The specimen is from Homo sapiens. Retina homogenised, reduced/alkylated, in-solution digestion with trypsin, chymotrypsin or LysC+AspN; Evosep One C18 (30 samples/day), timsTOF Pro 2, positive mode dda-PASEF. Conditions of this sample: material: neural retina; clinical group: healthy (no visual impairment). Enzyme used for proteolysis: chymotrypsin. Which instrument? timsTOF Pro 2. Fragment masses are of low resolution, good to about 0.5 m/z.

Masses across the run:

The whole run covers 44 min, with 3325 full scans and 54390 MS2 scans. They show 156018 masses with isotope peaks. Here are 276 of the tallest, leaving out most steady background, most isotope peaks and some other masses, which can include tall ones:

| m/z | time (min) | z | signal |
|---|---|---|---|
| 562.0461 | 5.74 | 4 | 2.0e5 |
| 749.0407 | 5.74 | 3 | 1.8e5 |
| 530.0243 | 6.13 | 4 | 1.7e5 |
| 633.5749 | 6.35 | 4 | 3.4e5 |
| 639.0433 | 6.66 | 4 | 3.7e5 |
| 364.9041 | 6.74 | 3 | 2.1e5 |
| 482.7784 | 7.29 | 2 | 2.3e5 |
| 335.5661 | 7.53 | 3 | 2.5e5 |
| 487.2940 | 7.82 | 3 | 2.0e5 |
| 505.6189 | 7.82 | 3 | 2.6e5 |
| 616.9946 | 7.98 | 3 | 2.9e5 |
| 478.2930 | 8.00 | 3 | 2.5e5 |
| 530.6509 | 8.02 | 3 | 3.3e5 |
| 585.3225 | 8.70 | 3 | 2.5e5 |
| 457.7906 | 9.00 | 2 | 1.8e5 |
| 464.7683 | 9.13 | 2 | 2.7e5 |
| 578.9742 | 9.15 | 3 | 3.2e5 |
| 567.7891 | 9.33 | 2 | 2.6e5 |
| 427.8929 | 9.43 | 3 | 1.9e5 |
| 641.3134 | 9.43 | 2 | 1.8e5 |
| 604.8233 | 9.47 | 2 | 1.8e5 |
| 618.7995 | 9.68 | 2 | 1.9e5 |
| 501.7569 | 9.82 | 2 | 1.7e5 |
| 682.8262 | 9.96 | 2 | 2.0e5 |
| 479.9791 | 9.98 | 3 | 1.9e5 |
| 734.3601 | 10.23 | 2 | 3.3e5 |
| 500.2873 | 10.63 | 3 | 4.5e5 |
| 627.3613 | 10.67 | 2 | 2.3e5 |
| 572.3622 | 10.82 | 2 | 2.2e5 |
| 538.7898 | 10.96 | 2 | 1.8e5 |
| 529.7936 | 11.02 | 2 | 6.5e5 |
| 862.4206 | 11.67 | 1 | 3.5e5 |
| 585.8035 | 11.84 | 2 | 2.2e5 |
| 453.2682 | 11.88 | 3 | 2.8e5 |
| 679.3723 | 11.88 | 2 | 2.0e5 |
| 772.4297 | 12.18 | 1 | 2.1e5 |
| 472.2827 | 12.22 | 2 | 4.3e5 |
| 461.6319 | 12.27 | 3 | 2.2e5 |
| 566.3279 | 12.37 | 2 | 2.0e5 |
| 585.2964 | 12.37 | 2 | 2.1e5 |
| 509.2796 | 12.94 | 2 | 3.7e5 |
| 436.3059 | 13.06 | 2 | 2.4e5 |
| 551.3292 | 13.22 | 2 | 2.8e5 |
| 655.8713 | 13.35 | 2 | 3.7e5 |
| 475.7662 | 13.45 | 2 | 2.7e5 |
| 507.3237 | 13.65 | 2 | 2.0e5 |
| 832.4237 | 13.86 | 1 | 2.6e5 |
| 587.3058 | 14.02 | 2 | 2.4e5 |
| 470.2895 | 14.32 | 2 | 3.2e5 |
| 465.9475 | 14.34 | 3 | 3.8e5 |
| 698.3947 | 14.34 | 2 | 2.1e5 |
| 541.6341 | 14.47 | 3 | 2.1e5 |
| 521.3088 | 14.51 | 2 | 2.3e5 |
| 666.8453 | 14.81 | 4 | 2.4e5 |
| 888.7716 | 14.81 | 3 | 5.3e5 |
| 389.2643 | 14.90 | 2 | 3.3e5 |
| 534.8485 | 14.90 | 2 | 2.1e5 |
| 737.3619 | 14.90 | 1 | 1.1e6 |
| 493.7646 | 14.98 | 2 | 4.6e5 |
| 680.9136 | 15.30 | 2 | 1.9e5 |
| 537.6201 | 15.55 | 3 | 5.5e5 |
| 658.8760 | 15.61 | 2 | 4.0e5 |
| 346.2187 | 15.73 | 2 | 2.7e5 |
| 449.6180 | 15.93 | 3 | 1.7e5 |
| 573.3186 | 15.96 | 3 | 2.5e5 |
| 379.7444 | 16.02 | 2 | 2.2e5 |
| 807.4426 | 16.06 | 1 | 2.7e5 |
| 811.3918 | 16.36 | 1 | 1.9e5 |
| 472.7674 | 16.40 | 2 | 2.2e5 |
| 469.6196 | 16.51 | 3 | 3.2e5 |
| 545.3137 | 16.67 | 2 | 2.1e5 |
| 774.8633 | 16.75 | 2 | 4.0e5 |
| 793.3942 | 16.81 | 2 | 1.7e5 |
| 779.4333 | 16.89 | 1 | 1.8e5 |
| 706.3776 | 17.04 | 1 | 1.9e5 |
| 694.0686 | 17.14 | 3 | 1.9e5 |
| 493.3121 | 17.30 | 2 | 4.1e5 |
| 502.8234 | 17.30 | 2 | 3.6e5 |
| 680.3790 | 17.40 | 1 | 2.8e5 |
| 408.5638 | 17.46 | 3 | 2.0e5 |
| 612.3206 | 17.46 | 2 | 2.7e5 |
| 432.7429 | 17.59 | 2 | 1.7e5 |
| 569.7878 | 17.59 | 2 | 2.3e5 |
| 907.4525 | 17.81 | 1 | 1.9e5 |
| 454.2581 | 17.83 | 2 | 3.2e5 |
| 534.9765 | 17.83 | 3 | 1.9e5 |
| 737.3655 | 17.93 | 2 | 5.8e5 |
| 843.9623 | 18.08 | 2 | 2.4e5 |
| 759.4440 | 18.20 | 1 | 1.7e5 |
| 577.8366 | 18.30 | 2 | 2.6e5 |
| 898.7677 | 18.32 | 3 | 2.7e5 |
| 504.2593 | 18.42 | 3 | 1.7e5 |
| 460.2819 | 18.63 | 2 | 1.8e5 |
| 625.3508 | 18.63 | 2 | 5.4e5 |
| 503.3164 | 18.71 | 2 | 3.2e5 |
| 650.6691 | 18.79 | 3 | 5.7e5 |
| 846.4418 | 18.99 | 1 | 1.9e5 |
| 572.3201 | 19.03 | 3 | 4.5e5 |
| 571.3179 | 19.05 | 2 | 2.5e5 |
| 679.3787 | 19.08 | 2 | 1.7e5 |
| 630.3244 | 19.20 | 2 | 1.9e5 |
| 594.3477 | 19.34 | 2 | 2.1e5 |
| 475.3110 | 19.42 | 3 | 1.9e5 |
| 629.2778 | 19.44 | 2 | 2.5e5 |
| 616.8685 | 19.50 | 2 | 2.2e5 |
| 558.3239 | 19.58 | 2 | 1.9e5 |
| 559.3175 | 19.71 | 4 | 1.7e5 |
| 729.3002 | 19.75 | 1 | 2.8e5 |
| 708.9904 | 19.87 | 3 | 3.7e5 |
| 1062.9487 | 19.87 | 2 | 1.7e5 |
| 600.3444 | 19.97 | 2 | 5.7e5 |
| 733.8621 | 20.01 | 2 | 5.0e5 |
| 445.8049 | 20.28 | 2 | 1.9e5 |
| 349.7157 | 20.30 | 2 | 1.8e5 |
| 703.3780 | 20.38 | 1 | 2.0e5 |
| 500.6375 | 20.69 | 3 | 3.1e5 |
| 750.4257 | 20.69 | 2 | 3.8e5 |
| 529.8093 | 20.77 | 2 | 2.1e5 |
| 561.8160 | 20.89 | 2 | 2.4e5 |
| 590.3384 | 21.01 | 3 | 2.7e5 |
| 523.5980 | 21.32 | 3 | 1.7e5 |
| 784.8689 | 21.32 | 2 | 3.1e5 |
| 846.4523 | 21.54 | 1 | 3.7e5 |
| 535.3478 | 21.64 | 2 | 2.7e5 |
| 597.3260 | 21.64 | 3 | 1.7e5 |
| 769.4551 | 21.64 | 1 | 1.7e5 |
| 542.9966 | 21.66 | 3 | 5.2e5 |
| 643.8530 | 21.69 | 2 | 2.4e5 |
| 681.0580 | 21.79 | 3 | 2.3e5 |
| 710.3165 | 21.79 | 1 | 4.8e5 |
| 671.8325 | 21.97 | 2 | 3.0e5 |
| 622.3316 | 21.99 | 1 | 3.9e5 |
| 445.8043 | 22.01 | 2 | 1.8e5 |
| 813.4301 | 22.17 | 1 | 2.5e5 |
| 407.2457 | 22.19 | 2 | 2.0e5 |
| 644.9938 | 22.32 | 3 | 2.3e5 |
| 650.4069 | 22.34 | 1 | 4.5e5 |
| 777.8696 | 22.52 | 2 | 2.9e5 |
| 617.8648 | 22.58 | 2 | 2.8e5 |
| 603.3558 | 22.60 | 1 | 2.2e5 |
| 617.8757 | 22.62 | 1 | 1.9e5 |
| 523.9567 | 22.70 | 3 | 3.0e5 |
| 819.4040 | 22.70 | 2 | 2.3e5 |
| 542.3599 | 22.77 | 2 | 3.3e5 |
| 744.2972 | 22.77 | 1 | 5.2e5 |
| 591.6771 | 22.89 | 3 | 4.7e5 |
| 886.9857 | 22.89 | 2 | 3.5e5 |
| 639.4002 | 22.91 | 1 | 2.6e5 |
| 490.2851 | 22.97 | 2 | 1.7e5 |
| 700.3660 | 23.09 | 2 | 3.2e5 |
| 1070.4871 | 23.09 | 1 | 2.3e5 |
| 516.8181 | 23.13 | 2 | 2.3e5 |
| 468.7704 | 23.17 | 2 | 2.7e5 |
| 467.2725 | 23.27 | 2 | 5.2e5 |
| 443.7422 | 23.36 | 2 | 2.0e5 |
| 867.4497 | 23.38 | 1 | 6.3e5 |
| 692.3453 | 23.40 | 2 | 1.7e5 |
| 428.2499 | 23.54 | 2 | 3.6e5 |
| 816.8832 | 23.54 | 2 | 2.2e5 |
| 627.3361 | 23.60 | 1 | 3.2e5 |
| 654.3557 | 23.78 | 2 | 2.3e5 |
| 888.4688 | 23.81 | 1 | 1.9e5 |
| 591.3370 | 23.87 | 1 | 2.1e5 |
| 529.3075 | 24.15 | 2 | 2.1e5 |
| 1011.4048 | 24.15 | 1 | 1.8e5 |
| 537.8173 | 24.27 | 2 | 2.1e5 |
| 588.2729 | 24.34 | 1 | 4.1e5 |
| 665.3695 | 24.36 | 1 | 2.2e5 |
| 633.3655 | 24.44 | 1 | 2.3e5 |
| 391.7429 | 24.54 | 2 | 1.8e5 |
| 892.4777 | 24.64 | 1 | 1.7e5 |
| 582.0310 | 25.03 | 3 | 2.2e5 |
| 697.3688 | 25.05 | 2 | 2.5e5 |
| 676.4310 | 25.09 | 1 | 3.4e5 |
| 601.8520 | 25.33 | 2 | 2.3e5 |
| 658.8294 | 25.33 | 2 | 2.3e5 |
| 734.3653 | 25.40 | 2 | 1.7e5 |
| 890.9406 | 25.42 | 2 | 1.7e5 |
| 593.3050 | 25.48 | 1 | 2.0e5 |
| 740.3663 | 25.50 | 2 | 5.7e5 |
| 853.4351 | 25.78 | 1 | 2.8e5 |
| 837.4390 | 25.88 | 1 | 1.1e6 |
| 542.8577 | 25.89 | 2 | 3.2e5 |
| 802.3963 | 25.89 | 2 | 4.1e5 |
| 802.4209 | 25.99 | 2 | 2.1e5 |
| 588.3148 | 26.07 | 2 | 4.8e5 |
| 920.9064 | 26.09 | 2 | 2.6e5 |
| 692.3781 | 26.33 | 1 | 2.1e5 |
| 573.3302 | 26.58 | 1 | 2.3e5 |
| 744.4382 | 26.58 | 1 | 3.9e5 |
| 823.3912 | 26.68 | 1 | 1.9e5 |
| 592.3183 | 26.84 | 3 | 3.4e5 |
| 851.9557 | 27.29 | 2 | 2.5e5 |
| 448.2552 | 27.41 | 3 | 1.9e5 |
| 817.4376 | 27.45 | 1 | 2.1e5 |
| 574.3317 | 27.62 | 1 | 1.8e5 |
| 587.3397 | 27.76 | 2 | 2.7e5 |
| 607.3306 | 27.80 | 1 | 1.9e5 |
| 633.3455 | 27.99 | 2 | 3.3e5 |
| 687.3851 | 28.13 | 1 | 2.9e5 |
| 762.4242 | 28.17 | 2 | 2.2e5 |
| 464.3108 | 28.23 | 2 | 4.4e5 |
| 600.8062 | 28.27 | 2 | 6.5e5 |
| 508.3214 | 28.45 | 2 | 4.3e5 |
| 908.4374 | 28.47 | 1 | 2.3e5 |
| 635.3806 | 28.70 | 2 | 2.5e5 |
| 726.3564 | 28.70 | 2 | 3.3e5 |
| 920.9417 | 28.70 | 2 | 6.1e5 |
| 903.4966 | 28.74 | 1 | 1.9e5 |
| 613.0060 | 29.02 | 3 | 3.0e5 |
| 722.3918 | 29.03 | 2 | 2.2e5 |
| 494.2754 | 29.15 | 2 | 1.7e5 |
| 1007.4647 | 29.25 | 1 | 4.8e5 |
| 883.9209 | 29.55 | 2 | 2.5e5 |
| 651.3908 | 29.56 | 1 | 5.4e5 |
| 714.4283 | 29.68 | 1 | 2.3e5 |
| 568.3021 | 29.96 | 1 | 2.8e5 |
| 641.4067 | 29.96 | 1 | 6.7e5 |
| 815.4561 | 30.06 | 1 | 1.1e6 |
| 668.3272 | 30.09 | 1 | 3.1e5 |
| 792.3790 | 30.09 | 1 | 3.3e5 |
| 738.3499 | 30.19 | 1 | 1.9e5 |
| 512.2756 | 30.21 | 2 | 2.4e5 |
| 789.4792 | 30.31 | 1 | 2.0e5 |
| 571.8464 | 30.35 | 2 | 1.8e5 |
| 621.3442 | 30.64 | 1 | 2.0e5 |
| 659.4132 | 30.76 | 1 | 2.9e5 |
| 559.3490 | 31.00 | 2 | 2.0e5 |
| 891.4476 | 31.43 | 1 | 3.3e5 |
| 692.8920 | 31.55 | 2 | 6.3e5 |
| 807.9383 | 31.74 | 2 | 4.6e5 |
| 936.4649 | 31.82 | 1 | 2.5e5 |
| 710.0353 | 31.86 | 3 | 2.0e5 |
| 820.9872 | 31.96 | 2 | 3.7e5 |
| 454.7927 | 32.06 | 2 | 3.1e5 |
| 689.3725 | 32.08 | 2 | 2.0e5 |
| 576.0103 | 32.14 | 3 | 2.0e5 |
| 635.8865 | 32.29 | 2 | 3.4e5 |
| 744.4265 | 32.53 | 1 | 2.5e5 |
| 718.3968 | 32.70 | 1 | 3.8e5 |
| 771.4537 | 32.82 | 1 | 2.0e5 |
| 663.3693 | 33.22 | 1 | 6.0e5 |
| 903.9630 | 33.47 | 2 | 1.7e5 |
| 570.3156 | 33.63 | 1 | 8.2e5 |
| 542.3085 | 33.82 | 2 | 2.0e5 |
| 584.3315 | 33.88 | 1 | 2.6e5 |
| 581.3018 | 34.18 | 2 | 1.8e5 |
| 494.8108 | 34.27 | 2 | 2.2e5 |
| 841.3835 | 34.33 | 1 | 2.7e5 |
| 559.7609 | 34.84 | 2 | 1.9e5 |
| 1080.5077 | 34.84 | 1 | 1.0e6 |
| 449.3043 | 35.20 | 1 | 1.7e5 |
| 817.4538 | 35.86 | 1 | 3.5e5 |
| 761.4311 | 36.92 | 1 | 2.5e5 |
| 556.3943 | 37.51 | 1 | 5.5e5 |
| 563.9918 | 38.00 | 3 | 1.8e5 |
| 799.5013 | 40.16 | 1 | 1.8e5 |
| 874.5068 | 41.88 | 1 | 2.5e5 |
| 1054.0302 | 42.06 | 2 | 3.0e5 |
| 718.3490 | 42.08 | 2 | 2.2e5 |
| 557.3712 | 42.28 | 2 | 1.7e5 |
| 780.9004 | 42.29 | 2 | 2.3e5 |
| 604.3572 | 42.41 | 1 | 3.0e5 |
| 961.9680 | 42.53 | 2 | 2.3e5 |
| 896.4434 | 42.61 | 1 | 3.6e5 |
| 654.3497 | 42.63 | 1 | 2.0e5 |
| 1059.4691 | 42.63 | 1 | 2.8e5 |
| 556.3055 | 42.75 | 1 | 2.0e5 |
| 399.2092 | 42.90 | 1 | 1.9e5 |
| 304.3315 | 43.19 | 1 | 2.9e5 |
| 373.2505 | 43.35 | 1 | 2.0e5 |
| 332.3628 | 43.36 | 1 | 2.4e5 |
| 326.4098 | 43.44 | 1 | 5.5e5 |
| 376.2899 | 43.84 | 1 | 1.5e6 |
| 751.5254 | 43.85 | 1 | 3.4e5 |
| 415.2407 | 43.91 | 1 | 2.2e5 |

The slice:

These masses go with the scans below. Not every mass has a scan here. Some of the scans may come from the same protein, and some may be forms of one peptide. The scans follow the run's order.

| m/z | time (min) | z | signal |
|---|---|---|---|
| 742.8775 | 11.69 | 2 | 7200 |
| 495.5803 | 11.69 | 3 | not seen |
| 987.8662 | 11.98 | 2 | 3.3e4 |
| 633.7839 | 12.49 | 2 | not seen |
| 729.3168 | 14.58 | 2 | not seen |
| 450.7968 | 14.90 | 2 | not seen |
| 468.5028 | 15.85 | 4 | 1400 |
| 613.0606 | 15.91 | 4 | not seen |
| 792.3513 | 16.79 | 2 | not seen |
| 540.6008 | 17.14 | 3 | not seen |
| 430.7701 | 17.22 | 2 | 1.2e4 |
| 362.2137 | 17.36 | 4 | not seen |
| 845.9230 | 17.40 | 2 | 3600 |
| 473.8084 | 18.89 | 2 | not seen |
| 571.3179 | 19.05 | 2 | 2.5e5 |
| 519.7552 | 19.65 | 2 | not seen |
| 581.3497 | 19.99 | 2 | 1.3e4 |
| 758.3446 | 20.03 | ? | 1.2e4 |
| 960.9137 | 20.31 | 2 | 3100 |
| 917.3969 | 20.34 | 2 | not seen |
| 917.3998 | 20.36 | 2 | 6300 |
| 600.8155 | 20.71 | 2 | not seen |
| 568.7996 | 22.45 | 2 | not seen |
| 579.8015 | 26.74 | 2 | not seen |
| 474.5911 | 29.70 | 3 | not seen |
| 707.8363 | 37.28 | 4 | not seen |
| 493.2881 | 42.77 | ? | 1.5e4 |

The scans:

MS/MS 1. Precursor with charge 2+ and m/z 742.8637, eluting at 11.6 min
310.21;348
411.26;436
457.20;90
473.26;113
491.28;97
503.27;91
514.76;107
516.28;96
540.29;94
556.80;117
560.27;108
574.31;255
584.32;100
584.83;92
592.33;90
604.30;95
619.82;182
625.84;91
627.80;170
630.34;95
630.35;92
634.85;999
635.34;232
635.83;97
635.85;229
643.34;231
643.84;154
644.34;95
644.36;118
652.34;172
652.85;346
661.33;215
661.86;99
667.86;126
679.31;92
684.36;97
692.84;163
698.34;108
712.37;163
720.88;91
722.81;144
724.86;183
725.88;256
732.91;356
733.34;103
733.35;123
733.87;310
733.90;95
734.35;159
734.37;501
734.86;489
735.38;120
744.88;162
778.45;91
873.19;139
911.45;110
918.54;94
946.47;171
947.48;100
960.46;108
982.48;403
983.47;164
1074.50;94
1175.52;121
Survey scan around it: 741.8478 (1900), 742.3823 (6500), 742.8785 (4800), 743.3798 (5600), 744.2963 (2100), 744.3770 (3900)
Suggested sequence: TDTGKASGNLETKY
Match confidence: confident
Source protein: Non-selective voltage-gated ion channel VDAC3 (VDAC3, Q9Y277)
Interpreted peaks:
y2 310.21
y3 411.26
b5 503.27
y4 540.29
b6 574.31
y11^2 584.32
y12^2 634.85
b7-18 643.34
b7 661.33
y8 911.45
y9 982.48
y9 iso1 983.47
b11 1074.50
b12 1175.52

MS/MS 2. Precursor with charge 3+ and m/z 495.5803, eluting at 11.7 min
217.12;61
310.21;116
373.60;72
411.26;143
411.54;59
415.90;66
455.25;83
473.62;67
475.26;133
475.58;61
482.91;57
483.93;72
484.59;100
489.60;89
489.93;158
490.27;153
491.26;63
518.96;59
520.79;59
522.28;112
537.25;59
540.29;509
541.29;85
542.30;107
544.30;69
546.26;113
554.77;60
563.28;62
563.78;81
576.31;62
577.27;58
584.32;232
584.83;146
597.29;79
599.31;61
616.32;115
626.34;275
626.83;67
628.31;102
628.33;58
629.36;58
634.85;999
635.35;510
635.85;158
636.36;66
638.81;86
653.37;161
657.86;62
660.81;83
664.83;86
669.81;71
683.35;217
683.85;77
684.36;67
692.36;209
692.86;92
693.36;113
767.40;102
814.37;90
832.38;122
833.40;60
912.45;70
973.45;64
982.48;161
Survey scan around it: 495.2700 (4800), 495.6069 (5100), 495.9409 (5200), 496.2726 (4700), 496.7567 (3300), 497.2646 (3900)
Same neutral mass as scan 1, at another charge and at about the same time. The peaks in common include scan 1's y2, y3, y4, y9, y11^2 and y12^2.
Suggested sequence: TDTGKASGNLETKY
Match confidence: confident
Source protein: Non-selective voltage-gated ion channel VDAC3 (VDAC3, Q9Y277)
Interpreted peaks:
b2 217.12
y2 310.21
y3 411.26
a5 475.26
p-18^3 489.93
y4-18 522.28
y4 540.29
y4 iso1 541.29
a6 546.26
y11^2 584.32
y12^2 634.85
y5 653.37
y13-18^2 683.35
y13^2 692.36
y6 767.40
b9-18 814.37
b9 832.38
b9 iso1 833.40
y9 982.48

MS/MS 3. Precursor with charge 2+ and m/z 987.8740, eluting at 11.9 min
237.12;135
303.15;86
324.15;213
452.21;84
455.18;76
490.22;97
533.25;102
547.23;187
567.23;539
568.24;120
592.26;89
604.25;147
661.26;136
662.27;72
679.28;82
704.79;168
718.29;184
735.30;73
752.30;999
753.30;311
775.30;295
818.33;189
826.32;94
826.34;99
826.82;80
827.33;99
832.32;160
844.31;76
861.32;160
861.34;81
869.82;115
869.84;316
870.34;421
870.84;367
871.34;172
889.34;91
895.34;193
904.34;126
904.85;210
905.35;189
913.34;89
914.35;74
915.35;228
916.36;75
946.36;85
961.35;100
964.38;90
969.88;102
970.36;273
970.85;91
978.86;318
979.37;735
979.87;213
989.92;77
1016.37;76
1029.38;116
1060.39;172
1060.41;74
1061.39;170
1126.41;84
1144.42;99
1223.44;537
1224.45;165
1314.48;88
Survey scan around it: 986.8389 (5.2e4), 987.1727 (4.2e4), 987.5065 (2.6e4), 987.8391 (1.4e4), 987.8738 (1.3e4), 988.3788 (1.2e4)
Suggested sequence: NSSSGGGGGGGGGGNYGQDQSSM
Match confidence: confident
Source protein: RNA-binding protein FUS (FUS, P35637)
Interpreted peaks:
y2 237.12
y3 324.15
y4 452.21
b6 490.22
b7 547.23
y5 567.23
y5 iso1 568.24
b8 604.25
b9 661.26
b9 iso1 662.27
b10 718.29
y7-17 735.30
y7 752.30
y7 iso1 753.30
b11 775.30
b12 832.32
a13 861.32
b13 889.34
y8 915.35
y8 iso1 916.36
b14 946.36
p-18^2 979.37
y9 1029.38
b15 1060.39
y11-17 1126.41
b16 1223.44
b16 iso1 1224.45
y14 1314.48

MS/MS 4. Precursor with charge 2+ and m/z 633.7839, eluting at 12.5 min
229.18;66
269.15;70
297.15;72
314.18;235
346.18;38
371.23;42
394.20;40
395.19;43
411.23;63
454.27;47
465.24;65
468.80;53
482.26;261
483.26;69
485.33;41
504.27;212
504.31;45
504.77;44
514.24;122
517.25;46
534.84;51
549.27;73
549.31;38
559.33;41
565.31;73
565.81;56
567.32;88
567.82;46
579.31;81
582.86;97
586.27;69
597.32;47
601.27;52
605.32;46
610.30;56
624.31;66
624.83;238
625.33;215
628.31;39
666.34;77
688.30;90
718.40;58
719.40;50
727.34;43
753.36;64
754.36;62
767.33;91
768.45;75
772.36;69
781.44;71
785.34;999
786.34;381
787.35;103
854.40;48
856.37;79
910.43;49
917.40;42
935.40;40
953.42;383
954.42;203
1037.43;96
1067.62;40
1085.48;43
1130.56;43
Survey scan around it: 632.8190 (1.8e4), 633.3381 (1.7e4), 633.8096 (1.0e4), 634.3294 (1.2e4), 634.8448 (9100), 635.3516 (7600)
Suggested sequence: GQQPAPSSTSGSY
Match confidence: confident
Source protein: RNA-binding protein FUS (FUS, P35637)
Interpreted peaks:
y2 269.15
b3-17 297.15
b3 314.18
b4-17 394.20
y4-18 395.19
b4 411.23
a5 454.27
b5-17 465.24
b5 482.26
b5 iso1 483.26
y5 514.24
b6 579.31
y6 601.27
p-18^2 624.83
b7 666.34
y7 688.30
b8 753.36
y8-18 767.33
y8 785.34
y8 iso1 786.34
b9 854.40
y9 856.37
y10-18 935.40
y10 953.42
y10 iso1 954.42
b12 1085.48

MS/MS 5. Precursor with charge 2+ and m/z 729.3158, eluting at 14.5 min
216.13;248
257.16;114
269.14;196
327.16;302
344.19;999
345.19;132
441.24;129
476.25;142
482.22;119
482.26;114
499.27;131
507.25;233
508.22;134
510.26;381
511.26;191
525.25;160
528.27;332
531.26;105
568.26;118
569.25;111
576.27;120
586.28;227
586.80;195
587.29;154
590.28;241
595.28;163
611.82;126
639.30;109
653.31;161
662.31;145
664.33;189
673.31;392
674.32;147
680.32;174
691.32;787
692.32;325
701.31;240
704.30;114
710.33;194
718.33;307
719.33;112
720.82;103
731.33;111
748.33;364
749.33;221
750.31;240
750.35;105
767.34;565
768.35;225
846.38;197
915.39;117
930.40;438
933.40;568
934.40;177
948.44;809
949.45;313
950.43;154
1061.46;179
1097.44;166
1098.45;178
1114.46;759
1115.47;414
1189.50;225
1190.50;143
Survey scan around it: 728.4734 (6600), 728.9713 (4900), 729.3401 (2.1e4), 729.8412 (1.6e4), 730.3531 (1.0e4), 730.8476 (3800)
Suggested sequence: SQQPSYGGQQQSY
Match confidence: confident
Source protein: RNA-binding protein FUS (FUS, P35637)
Interpreted peaks:
b2 216.13
y2 269.14
b3-17 327.16
b3 344.19
b4 441.24
y4-18 507.25
b5-18 510.26
y4 525.25
b5 528.27
y5 653.31
b6-18 673.31
b6 691.32
b6 iso1 692.32
y6 710.33
b7-17 731.33
b7 748.33
y7-17 750.31
y7 767.34
y7 iso1 768.35
b9-18 915.39
y8 930.40
b9 933.40
b9 iso1 934.40
b10 1061.46
y10-17 1097.44
y10 1114.46
y10 iso1 1115.47
b11 1189.50
b11 iso1 1190.50

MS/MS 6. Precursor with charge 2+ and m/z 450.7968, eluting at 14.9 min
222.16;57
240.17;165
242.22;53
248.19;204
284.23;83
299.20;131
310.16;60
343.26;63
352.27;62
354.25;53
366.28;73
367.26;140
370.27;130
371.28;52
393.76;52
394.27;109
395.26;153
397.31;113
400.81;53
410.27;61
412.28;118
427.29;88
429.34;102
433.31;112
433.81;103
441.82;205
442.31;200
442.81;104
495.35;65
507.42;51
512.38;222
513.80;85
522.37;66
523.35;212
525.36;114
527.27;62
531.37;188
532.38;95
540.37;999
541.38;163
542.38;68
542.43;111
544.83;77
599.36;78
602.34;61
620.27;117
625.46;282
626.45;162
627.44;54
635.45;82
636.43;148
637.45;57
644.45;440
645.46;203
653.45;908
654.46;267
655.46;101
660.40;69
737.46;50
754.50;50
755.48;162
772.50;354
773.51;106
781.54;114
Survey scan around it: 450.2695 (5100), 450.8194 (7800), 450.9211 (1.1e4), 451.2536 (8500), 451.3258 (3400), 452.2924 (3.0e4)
Suggested sequence: KQIGIIKT
Match confidence: confident
Source protein: RNA-binding protein FUS (FUS, P35637) (or a close relative)
Interpreted peaks:
b2-17 240.17
y2 248.19
y3-18 343.26
b3-18 352.27
b3 370.27
b4-17 410.27
b4 427.29
p-18^2 441.82
a5 512.38
b5-18 522.37
b5-17 523.35
y5 531.37
b5 540.37
b5 iso1 541.38
a6 625.46
b6-18 635.45
b6-17 636.43
b6-17 iso1 637.45
y6 644.45
y6 iso1 645.46
b6 653.45
b6 iso1 654.46
y7-18 754.50
y7-17 755.48
y7 772.50
y7 iso1 773.51
b7 781.54

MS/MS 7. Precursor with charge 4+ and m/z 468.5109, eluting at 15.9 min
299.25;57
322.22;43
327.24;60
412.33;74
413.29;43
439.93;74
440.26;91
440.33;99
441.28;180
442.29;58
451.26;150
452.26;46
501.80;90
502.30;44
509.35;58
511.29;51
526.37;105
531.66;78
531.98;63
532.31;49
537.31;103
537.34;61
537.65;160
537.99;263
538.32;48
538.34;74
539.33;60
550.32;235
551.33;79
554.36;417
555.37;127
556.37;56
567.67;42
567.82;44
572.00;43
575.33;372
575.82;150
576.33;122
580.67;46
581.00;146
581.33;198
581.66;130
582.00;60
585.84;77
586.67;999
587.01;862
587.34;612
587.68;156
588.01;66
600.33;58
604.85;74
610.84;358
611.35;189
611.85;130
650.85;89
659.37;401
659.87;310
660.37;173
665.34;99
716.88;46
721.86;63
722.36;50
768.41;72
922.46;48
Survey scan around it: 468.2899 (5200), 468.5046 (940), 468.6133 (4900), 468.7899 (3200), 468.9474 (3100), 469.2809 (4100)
Suggested sequence: IGRLNPAAREKDVERF
Match confidence: confident
Source protein: Serine/arginine-rich splicing factor 5 (SRSF5, Q13243)
Interpreted peaks:
a3 299.25
y2 322.22
b3 327.24
b4 440.33
y3 451.26
y3 iso1 452.26
a5 526.37
y4-18 532.31
b5-17 537.31
y4 550.32
y4 iso1 551.33
b5 554.36
b5 iso1 555.37
y9^2 575.33
y15^3 586.67
y10^2 610.84
y11^2 659.37
y5 665.34
b7 722.36
y7 922.46

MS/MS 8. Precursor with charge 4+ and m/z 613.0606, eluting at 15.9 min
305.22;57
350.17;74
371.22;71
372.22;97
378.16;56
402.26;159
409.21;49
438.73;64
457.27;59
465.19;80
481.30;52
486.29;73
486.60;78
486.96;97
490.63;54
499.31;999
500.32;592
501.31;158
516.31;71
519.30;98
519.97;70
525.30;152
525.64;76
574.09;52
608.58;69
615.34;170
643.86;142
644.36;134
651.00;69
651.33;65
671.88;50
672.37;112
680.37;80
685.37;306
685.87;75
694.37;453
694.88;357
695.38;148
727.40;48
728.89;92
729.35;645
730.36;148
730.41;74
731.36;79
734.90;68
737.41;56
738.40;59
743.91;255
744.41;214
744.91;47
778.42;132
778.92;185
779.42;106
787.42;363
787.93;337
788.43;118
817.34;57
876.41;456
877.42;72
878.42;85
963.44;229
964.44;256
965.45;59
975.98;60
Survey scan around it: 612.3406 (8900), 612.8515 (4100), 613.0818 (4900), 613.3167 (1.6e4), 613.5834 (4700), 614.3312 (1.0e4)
Suggested sequence: TDRETGKLKGEATVSFDDPPSAK
Match confidence: confident
Source protein: RNA-binding protein FUS (FUS, P35637)
Interpreted peaks:
y3 305.22
y4 402.26
y8^2 438.73
y5-18 481.30
y5 499.31
b15^3 525.30
b12^2 643.86
b13-18^2 685.37
b13^2 694.37
y7 729.35
y7 iso1 730.36
b14^2 743.91
b15-18^2 778.42
b15^2 787.42
y8 876.41
y8 iso1 877.42
y9 963.44
b18^2 975.98

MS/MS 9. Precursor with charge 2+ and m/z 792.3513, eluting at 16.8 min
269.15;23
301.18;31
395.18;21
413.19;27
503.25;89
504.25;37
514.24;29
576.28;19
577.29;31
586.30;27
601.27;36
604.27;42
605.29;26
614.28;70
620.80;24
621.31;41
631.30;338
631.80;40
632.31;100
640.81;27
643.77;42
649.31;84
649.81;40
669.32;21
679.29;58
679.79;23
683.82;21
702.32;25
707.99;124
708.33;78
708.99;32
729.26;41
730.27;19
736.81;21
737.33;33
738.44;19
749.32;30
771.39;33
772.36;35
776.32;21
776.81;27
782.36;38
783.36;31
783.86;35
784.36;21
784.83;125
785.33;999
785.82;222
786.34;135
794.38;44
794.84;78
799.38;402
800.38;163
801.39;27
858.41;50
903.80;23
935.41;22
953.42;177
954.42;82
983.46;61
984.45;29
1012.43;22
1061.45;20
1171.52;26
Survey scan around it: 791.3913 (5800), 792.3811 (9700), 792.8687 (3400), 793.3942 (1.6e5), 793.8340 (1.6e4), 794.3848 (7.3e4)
Against scan 4, this peptide measures about 317.13 Da heavier. The peaks in common include that scan's y2, y5, y6, y8 and y10. Shifted by that mass: scan 4's b3 to 631.30 (b6 here), b5 to 799.38 (b8 here), b7 to 983.46 (b10 here), b9 to 1171.52 (b12 here).
Suggested sequence: PGYGQQPAPSSTSGSY
Match confidence: probable
Source protein: RNA-binding protein FUS (FUS, P35637)
Interpreted peaks:
y2 269.15
y4-18 395.18
y4 413.19
b5 503.25
b5 iso1 504.25
y5 514.24
y6 601.27
b6-17 614.28
b6 631.30
a8 771.39
b8-17 782.36
y8 785.33
b8 799.38
b8 iso1 800.38
y10-18 935.41
y10 953.42
y10 iso1 954.42
b10 983.46
b10 iso1 984.45
b12 1171.52

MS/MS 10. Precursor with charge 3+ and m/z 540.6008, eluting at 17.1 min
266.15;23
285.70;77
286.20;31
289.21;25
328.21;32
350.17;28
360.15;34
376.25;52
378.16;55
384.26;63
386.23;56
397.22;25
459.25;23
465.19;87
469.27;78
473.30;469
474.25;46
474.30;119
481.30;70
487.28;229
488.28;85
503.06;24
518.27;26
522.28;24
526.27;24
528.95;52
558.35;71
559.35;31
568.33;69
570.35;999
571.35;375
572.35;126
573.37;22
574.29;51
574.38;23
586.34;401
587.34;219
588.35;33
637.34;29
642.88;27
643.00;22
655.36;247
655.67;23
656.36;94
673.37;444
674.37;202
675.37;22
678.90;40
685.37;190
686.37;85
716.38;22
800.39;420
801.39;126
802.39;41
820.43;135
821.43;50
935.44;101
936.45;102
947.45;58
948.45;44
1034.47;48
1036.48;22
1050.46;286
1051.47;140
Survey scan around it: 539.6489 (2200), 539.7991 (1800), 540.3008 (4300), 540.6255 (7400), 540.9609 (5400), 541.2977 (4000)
Suggested sequence: KGEATVSFDDPPSAKA
Match confidence: confident
Source protein: RNA-binding protein FUS (FUS, P35637) (or a close relative)
Interpreted peaks:
y6^2 285.70
y3 289.21
y4 376.25
b4 386.23
y9-18^2 465.19
b5-18 469.27
y5 473.30
b5 487.28
b5 iso1 488.28
b6-18 568.33
y6 570.35
y6 iso1 571.35
b11^2 574.29
b6 586.34
b7-18 655.36
b7 673.37
b7 iso1 674.37
y7 685.37
y7 iso1 686.37
y8 800.39
y8 iso1 801.39
b8 820.43
b8 iso1 821.43
b9 935.44
y9 947.45
y9 iso1 948.45
y10 1034.47
b10 1050.46
b10 iso1 1051.47

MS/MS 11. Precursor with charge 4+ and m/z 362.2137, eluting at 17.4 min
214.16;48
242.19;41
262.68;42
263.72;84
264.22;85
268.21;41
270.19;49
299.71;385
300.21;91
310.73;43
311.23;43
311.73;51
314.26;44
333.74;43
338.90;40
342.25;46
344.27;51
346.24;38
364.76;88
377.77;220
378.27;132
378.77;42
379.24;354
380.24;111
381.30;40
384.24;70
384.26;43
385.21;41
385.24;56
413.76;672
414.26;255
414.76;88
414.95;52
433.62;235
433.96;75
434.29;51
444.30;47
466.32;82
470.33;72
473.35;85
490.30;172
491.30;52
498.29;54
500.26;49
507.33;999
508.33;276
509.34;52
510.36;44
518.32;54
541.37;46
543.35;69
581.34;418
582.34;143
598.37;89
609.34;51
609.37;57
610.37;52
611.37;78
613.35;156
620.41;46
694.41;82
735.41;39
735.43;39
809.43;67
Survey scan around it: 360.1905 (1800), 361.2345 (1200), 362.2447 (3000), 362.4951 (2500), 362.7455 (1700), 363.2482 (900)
Suggested sequence: GRIRDIDLKRGF
Match confidence: confident
Source protein: Serine/arginine-rich splicing factor 5 (SRSF5, Q13243)
Interpreted peaks:
b2 214.16
b5^2 299.71
y3 379.24
y3 iso1 380.24
b7^2 413.76
b4-17 466.32
y8-18^2 473.35
y4-17 490.30
y4-17 iso1 491.30
y4 507.33
y4 iso1 508.33
b5-17 581.34
b5-17 iso1 582.34
b5 598.37
y5 620.41
y6 735.41

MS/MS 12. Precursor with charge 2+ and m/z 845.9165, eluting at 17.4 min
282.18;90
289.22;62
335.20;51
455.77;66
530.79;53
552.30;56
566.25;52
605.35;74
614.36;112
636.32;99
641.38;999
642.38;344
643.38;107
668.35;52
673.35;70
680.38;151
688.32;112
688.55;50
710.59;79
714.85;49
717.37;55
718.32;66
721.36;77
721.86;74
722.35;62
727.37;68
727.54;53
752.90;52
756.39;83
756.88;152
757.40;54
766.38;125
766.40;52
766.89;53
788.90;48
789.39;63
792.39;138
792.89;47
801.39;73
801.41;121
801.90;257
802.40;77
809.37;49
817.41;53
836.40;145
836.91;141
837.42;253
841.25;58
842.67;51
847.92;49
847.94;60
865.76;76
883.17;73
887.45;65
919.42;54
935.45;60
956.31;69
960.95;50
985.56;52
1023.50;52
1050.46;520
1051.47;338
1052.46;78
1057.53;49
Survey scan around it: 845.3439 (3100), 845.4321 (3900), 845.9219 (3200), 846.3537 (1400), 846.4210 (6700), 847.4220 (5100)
Compared with scan 10, this peptide measures about 71.04 Da heavier. Shared peaks include that scan's b7, b9 and b10. Moved by the same mass: that scan's y6 to 641.38 (y7 here), y7 to 756.39 (y8 here).
Suggested sequence: KGEATVSFDDPPSAKAA
Match confidence: probable
Source protein: RNA-binding protein FUS (FUS, P35637) (or a close relative)
Interpreted peaks:
y3 289.22
y7 641.38
y7 iso1 642.38
b7 673.35
y8 756.39
a8 or b16-18^2 792.39
b16^2 801.41
p-18^2 836.91
b9 935.45
b10 1050.46
b10 iso1 1051.47

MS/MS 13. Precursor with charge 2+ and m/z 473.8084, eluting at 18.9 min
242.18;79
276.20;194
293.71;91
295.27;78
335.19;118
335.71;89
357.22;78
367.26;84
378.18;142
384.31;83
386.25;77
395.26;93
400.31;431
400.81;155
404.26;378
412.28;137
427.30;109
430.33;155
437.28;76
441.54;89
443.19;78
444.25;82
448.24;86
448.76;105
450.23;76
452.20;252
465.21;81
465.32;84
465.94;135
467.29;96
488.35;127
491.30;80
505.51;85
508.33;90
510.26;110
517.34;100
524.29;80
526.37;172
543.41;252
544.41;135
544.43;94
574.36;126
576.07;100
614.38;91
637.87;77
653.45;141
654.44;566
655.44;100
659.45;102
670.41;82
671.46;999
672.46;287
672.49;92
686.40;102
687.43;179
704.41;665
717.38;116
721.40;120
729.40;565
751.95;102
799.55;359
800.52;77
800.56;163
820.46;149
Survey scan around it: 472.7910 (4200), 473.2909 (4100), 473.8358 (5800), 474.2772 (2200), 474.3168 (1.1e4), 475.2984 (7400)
Suggested sequence: FKQIGIIK
Match confidence: confident
Source protein: RNA-binding protein FUS (FUS, P35637) (or a close relative)
Interpreted peaks:
y2-18 242.18
b2 276.20
b3-18 386.25
y7^2 400.31
b3 404.26
y4 430.33
b4 517.34
y5-17 526.37
y5 543.41
b5 574.36
y6-17 654.44
y6-17 iso1 655.44
b6-17 670.41
y6 671.46
y6 iso1 672.46
b6 687.43
y7 799.55
b7 800.52

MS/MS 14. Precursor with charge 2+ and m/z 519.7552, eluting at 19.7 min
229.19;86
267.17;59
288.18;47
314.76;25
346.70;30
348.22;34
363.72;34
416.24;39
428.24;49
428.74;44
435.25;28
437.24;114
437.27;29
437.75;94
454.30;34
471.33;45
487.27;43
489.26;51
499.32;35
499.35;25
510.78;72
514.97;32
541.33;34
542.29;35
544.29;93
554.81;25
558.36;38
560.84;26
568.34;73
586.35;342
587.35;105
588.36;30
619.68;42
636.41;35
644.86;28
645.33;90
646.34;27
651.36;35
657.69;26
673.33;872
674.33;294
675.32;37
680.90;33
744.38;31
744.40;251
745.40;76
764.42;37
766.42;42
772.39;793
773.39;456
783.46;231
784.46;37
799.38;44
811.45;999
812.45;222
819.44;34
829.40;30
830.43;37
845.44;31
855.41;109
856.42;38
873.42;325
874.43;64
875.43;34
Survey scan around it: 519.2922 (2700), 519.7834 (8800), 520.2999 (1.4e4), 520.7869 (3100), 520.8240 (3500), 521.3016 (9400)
Suggested sequence: MRQAGEVTF
Match confidence: confident
Source protein: Serine/arginine-rich splicing factor 5 (SRSF5, Q13243)
Interpreted peaks:
y2 267.17
b2 288.18
y3-18 348.22
b3 416.24
b8^2 437.24
b4 487.27
b5 544.29
a6 645.33
b6 673.33
b6 iso1 674.33
a7 744.40
b7 772.39
b7 iso1 773.39
a8 845.44
b8-18 855.41
b8 873.42
b8 iso1 874.43

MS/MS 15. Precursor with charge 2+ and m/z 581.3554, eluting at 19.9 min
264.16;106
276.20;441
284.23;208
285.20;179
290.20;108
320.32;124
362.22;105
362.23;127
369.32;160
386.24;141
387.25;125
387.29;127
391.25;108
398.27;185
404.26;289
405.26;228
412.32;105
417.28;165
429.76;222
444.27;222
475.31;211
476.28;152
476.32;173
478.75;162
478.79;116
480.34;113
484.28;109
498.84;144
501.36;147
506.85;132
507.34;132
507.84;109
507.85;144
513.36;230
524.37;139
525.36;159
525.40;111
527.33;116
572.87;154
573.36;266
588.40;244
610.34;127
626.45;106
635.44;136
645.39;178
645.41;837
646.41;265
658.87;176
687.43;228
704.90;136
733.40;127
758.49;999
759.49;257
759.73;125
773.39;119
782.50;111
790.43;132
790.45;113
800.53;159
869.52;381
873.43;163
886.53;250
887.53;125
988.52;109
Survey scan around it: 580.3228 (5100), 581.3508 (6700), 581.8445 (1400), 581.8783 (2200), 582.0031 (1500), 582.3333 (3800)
Against scan 13, the neutral mass is about 215.09 Da heavier. Shared peaks include that scan's b2, b3, b6 and b7. Shifted by that mass, divided by the ion's charge: scan 13's y4 to 645.41 (y6 here), y5 to 758.49 (y7 here), y6 to 886.53 (y8 here), y7^2 to 507.85 (y9^2 here).
Suggested sequence: FKQIGIIKTN
Match confidence: confident
Source protein: RNA-binding protein FUS (FUS, P35637) (or a close relative)
Interpreted peaks:
b2 276.20
y3 362.23
b3-18 386.24
b3 404.26
y4 475.31
y9^2 507.85
y5 588.40
y6 645.41
y6 iso1 646.41
b6 687.43
y7 758.49
y7 iso1 759.49
b7-18 782.50
b7 800.53
y8-17 869.52
y8 886.53
y8 iso1 887.53

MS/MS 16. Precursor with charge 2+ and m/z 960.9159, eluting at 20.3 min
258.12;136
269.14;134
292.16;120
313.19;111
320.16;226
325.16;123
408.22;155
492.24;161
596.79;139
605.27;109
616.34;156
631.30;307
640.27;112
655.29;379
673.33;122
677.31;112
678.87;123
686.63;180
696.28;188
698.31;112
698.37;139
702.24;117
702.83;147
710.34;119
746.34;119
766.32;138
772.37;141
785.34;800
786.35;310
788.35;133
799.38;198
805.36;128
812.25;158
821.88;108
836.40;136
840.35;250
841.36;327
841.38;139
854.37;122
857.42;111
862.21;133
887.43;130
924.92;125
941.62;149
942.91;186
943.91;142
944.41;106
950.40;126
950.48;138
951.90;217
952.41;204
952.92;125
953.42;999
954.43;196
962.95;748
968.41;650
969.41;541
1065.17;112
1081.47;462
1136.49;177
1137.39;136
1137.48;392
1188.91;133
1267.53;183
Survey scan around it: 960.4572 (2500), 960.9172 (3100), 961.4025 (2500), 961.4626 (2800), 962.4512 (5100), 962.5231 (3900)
Compared with scan 9, this peptide measures about 337.13 Da heavier. Shared peaks include scan 9's y2, y8 and y10. Shifted by that mass: scan 9's b5 to 840.35 (b8 here), b6 to 968.41 (b9 here), b8 to 1136.49 (b11 here).
Suggested sequence: SSYPGYGQQPAPSSTSGSY
Match confidence: probable
Source protein: RNA-binding protein FUS (FUS, P35637)
Interpreted peaks:
y2 269.14
b3-18 320.16
b5 492.24
b6 655.29
y8 785.34
y8 iso1 786.35
b8 840.35
b9-18 950.48
p-18^2 951.90
y10 953.42
y10 iso1 954.43
b9 968.41
y11 1081.47
b11 1136.49
b11 iso1 1137.39

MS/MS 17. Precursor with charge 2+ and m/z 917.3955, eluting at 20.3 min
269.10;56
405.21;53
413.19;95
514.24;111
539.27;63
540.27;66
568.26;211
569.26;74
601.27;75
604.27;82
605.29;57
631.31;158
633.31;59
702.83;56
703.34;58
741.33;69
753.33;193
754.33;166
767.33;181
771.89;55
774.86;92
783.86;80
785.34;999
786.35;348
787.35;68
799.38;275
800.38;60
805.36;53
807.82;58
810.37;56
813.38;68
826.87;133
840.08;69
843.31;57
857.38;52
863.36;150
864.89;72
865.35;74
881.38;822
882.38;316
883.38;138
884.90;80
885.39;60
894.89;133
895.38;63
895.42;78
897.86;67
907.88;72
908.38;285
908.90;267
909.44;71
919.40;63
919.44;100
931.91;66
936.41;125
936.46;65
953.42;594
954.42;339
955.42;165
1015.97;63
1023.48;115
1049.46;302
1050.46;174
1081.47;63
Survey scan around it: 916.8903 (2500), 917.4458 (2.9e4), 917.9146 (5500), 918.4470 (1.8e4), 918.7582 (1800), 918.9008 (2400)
Compared with scan 16, the neutral mass is about 87.04 Da lighter. Recurring here: scan 16's y2, y8, y10 and y11. Moved by the same mass: that scan's b5 to 405.21 (b4 here), b6 to 568.26 (b5 here), b8 to 753.33 (b7 here), b9 to 881.38 (b8 here), b11 to 1049.46 (b10 here).
Suggested sequence: SYPGYGQQPAPSSTSGSY
Match confidence: confident
Source protein: RNA-binding protein FUS (FUS, P35637)
Interpreted peaks:
y2 269.10
b4 405.21
y4 413.19
y5 514.24
a5 540.27
b5 568.26
b5 iso1 569.26
y6 601.27
b7 753.33
y8-18 767.33
y8 785.34
y8 iso1 786.35
b8-18 863.36
b8 881.38
b8 iso1 882.38
p-18^2 908.38
y10 953.42
y10 iso1 954.42
b10 1049.46
b10 iso1 1050.46
y11 1081.47

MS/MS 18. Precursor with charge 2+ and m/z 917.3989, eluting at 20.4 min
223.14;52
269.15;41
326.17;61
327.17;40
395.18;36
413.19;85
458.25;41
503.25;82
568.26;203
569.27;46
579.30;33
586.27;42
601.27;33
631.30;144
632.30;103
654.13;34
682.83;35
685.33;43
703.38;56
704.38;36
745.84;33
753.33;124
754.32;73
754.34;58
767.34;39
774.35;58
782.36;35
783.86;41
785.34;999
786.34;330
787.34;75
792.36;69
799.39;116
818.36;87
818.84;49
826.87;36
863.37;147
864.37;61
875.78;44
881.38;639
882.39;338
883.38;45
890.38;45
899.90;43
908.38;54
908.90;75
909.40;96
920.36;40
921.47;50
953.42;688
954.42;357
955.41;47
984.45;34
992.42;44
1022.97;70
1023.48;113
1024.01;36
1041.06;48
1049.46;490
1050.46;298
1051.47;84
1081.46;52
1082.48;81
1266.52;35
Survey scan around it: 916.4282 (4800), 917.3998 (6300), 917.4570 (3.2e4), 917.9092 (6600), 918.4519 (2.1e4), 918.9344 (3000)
Same precursor as scan 17 and at about the same time. Shared peaks include that scan's b8, b10, y2, y4, y6, y8, y10 and y11.
Suggested sequence: SYPGYGQQPAPSSTSGSY
Match confidence: probable
Source protein: RNA-binding protein FUS (FUS, P35637)
Interpreted peaks:
a2 223.14
y2 269.15
y3 326.17
y4-18 395.18
y4 413.19
b5 568.26
b5 iso1 569.27
y6 601.27
b7 753.33
b7 iso1 754.32
y8-18 767.34
y8 785.34
y8 iso1 786.34
b8-18 863.37
b8 881.38
b8 iso1 882.39
p-18^2 908.38
y10 953.42
y10 iso1 954.42
b10 1049.46
b10 iso1 1050.46
y11 1081.46
y13 1266.52

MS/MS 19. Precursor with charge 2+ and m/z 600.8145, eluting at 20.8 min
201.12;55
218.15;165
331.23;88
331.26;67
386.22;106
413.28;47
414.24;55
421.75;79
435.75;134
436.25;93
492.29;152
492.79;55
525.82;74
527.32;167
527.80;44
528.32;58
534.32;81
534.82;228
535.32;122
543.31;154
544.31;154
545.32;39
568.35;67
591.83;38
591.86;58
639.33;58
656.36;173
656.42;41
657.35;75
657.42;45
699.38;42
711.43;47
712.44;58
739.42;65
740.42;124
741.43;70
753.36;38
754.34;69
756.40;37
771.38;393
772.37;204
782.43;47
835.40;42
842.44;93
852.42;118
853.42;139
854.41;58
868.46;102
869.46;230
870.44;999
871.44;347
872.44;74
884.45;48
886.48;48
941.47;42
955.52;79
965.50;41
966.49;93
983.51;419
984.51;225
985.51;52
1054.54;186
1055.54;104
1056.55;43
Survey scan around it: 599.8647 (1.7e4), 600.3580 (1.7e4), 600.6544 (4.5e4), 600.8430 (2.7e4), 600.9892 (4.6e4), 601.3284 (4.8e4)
Suggested sequence: NGKNIEDVIAQ
Match confidence: confident
Source protein: Large ribosomal subunit protein P2 (RPLP2, P05387)
Interpreted peaks:
y2-17 201.12
y2 218.15
y3 331.23
a4 386.22
y4-17 413.28
b4 414.24
b8^2 435.75
b9^2 492.29
b5 527.32
y10-18^2 534.82
p-18^2 591.86
b6-17 639.33
b6 656.36
b7-18 753.36
b7-17 754.34
b7 771.38
b7 iso1 772.37
a8 842.44
b8-18 852.42
b8-17 853.42
b8-17 iso1 854.41
b8 870.44
b8 iso1 871.44
y8-17 884.45
a9 955.52
b9-18 965.50
b9-17 966.49
b9 983.51
b9 iso1 984.51
b10 1054.54
b10 iso1 1055.54

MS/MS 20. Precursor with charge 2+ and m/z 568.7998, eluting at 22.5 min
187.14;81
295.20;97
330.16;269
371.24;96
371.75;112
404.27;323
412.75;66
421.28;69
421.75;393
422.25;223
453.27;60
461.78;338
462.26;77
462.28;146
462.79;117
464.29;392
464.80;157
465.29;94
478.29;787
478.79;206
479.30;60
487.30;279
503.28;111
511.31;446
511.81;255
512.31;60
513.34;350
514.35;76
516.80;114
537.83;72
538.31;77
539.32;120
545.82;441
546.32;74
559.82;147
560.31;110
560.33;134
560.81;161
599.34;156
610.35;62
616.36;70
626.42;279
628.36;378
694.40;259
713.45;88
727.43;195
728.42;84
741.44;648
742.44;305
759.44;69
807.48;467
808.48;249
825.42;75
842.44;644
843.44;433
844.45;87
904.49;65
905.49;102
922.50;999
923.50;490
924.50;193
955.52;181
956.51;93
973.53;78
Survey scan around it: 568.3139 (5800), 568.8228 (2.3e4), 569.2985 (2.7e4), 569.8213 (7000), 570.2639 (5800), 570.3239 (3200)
Suggested sequence: not identified

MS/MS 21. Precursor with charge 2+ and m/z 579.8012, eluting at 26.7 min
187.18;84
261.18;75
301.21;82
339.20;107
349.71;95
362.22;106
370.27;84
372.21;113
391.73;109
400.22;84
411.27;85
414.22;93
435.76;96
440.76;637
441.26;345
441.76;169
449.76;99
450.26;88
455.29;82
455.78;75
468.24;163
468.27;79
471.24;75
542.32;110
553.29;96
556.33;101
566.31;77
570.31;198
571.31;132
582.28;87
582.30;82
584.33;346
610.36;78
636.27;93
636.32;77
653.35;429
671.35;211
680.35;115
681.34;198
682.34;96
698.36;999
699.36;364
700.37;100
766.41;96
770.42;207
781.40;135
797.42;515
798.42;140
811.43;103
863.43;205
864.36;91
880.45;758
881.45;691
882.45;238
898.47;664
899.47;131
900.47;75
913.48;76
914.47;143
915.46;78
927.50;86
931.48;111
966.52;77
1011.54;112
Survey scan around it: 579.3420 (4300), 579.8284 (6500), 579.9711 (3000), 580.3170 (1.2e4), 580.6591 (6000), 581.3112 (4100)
Suggested sequence: VQGLGENVTIE
Match confidence: confident
Source protein: RNA-binding protein FUS (FUS, P35637)
Interpreted peaks:
y2 261.18
y3 362.22
a4 370.27
b5 455.29
b6-18 566.31
b6 584.33
b7-18 680.35
b7-17 681.34
b7-17 iso1 682.34
b7 698.36
b7 iso1 699.36
b8 797.42
b8 iso1 798.42
b9-18 880.45
b9 898.47
b9 iso1 899.47
y9-18 913.48
y9-17 914.47
y9-17 iso1 915.46
y9 931.48
b10 1011.54

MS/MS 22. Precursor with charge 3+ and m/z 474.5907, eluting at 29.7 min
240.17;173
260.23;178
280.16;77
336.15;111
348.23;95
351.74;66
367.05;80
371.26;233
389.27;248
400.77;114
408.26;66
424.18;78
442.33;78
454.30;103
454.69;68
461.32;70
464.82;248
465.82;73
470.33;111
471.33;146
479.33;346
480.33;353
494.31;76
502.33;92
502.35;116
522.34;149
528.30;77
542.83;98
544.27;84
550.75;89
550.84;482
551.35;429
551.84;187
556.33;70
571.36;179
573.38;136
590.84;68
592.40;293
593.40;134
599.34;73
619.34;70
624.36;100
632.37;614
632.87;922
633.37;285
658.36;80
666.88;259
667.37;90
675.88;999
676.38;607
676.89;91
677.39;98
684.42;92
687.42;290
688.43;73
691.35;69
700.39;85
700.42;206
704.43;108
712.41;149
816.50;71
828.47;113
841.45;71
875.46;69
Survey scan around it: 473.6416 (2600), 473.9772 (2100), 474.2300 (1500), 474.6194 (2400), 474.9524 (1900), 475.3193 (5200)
Suggested sequence: ASYGDLKNAIEKL
Match confidence: confident
Source protein: Serine/arginine-rich splicing factor 5 (SRSF5, Q13243)
Interpreted peaks:
y2 260.23
y3-18 371.26
y3 389.27
y7^2 408.26
y8^2 464.82
b5 494.31
y4 502.35
y9^2 522.34
y10^2 550.84
y5-17 556.33
y5 573.38
y11^2 632.37
y12^2 675.88
y6 687.42
y6 iso1 688.43

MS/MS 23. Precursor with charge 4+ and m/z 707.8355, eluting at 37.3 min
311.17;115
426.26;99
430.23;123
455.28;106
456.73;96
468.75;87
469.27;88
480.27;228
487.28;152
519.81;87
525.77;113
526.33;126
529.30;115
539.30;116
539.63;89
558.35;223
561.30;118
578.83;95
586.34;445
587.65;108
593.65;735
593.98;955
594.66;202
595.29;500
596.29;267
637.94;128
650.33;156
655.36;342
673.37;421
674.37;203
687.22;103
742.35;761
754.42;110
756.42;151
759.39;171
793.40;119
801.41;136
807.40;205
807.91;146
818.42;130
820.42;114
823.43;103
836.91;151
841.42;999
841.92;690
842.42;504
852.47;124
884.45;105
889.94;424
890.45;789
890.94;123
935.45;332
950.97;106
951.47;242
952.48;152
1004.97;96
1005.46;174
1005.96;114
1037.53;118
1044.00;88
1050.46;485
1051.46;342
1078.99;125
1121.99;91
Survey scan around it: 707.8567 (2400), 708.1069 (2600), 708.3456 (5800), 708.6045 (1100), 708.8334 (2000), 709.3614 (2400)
Relative to scan 12, the neutral mass is about 1137.49 Da heavier. The peaks in common include that scan's b7, b9, b10 and b16^2.
Suggested sequence: KGEATVSFDDPPSAKAAIDWFDGKEF
Match confidence: confident
Source protein: RNA-binding protein FUS (FUS, P35637) (or a close relative)
Interpreted peaks:
b5-18 469.27
y4 480.27
b5 487.28
b10^2 525.77
a6 or b17^3 558.35
y9^2 578.83
b6 586.34
y16^3 593.98
y5 595.29
b7-18 655.36
b7 673.37
b7 iso1 674.37
y6 742.35
b16^2 801.41
b8 820.42
b17^2 836.91
y15^2 841.42
b18-18^2 884.45
y16^2 889.94
b9 935.45
b19^2 950.97
y18^2 1005.46
b20^2 1044.00
b10 1050.46
b10 iso1 1051.46
y19^2 1078.99
y20^2 1121.99

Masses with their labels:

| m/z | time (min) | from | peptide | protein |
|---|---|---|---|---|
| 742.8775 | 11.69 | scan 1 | TDTGKASGNLETKY | VDAC3 |
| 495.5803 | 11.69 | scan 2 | TDTGKASGNLETKY | VDAC3 |
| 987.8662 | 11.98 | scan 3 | NSSSGGGGGGGGGGNYGQDQSSM | FUS |
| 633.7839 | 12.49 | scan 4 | GQQPAPSSTSGSY | FUS |
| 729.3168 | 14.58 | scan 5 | SQQPSYGGQQQSY | FUS |
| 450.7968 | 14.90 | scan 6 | KQIGIIKT | FUS (or a close relative) |
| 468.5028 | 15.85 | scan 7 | IGRLNPAAREKDVERF | SRSF5 |
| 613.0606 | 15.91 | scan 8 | TDRETGKLKGEATVSFDDPPSAK | FUS |
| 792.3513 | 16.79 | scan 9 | PGYGQQPAPSSTSGSY | FUS |
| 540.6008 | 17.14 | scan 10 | KGEATVSFDDPPSAKA | FUS (or a close relative) |
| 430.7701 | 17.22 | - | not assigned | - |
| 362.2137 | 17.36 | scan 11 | GRIRDIDLKRGF | SRSF5 |
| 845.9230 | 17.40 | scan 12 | KGEATVSFDDPPSAKAA | FUS (or a close relative) |
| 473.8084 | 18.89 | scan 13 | FKQIGIIK | FUS (or a close relative) |
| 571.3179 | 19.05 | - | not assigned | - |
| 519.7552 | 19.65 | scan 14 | MRQAGEVTF | SRSF5 |
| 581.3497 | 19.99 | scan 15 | FKQIGIIKTN | FUS (or a close relative) |
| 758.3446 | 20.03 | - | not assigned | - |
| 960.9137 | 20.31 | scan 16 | SSYPGYGQQPAPSSTSGSY | FUS |
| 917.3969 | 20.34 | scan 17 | SYPGYGQQPAPSSTSGSY | FUS |
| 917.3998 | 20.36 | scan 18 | SYPGYGQQPAPSSTSGSY | FUS |
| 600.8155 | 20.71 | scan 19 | NGKNIEDVIAQ | RPLP2 |
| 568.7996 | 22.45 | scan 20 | not assigned | - |
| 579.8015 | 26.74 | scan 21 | VQGLGENVTIE | FUS |
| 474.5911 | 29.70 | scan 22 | ASYGDLKNAIEKL | SRSF5 |
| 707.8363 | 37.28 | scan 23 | KGEATVSFDDPPSAKAAIDWFDGKEF | FUS (or a close relative) |
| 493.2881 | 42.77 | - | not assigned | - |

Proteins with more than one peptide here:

- Scans 3, 4, 5, 6, 8, 9, 10, 12, 13, 15, 16, 17, 18, 21 and 23: 14 peptides of RNA-binding protein FUS (FUS, P35637). These scans cover residues 95-113, 131-143, 162-184, 289-299, 305-314 and 326-359 of its 526 residues. 6 of the peptides could also come from a close relative.
- Scans 7, 11, 14 and 22: 4 peptides of Serine/arginine-rich splicing factor 5 (SRSF5, Q13243). These scans cover residues 8-23, 28-39, 128-136 and 152-164 of its 272 residues.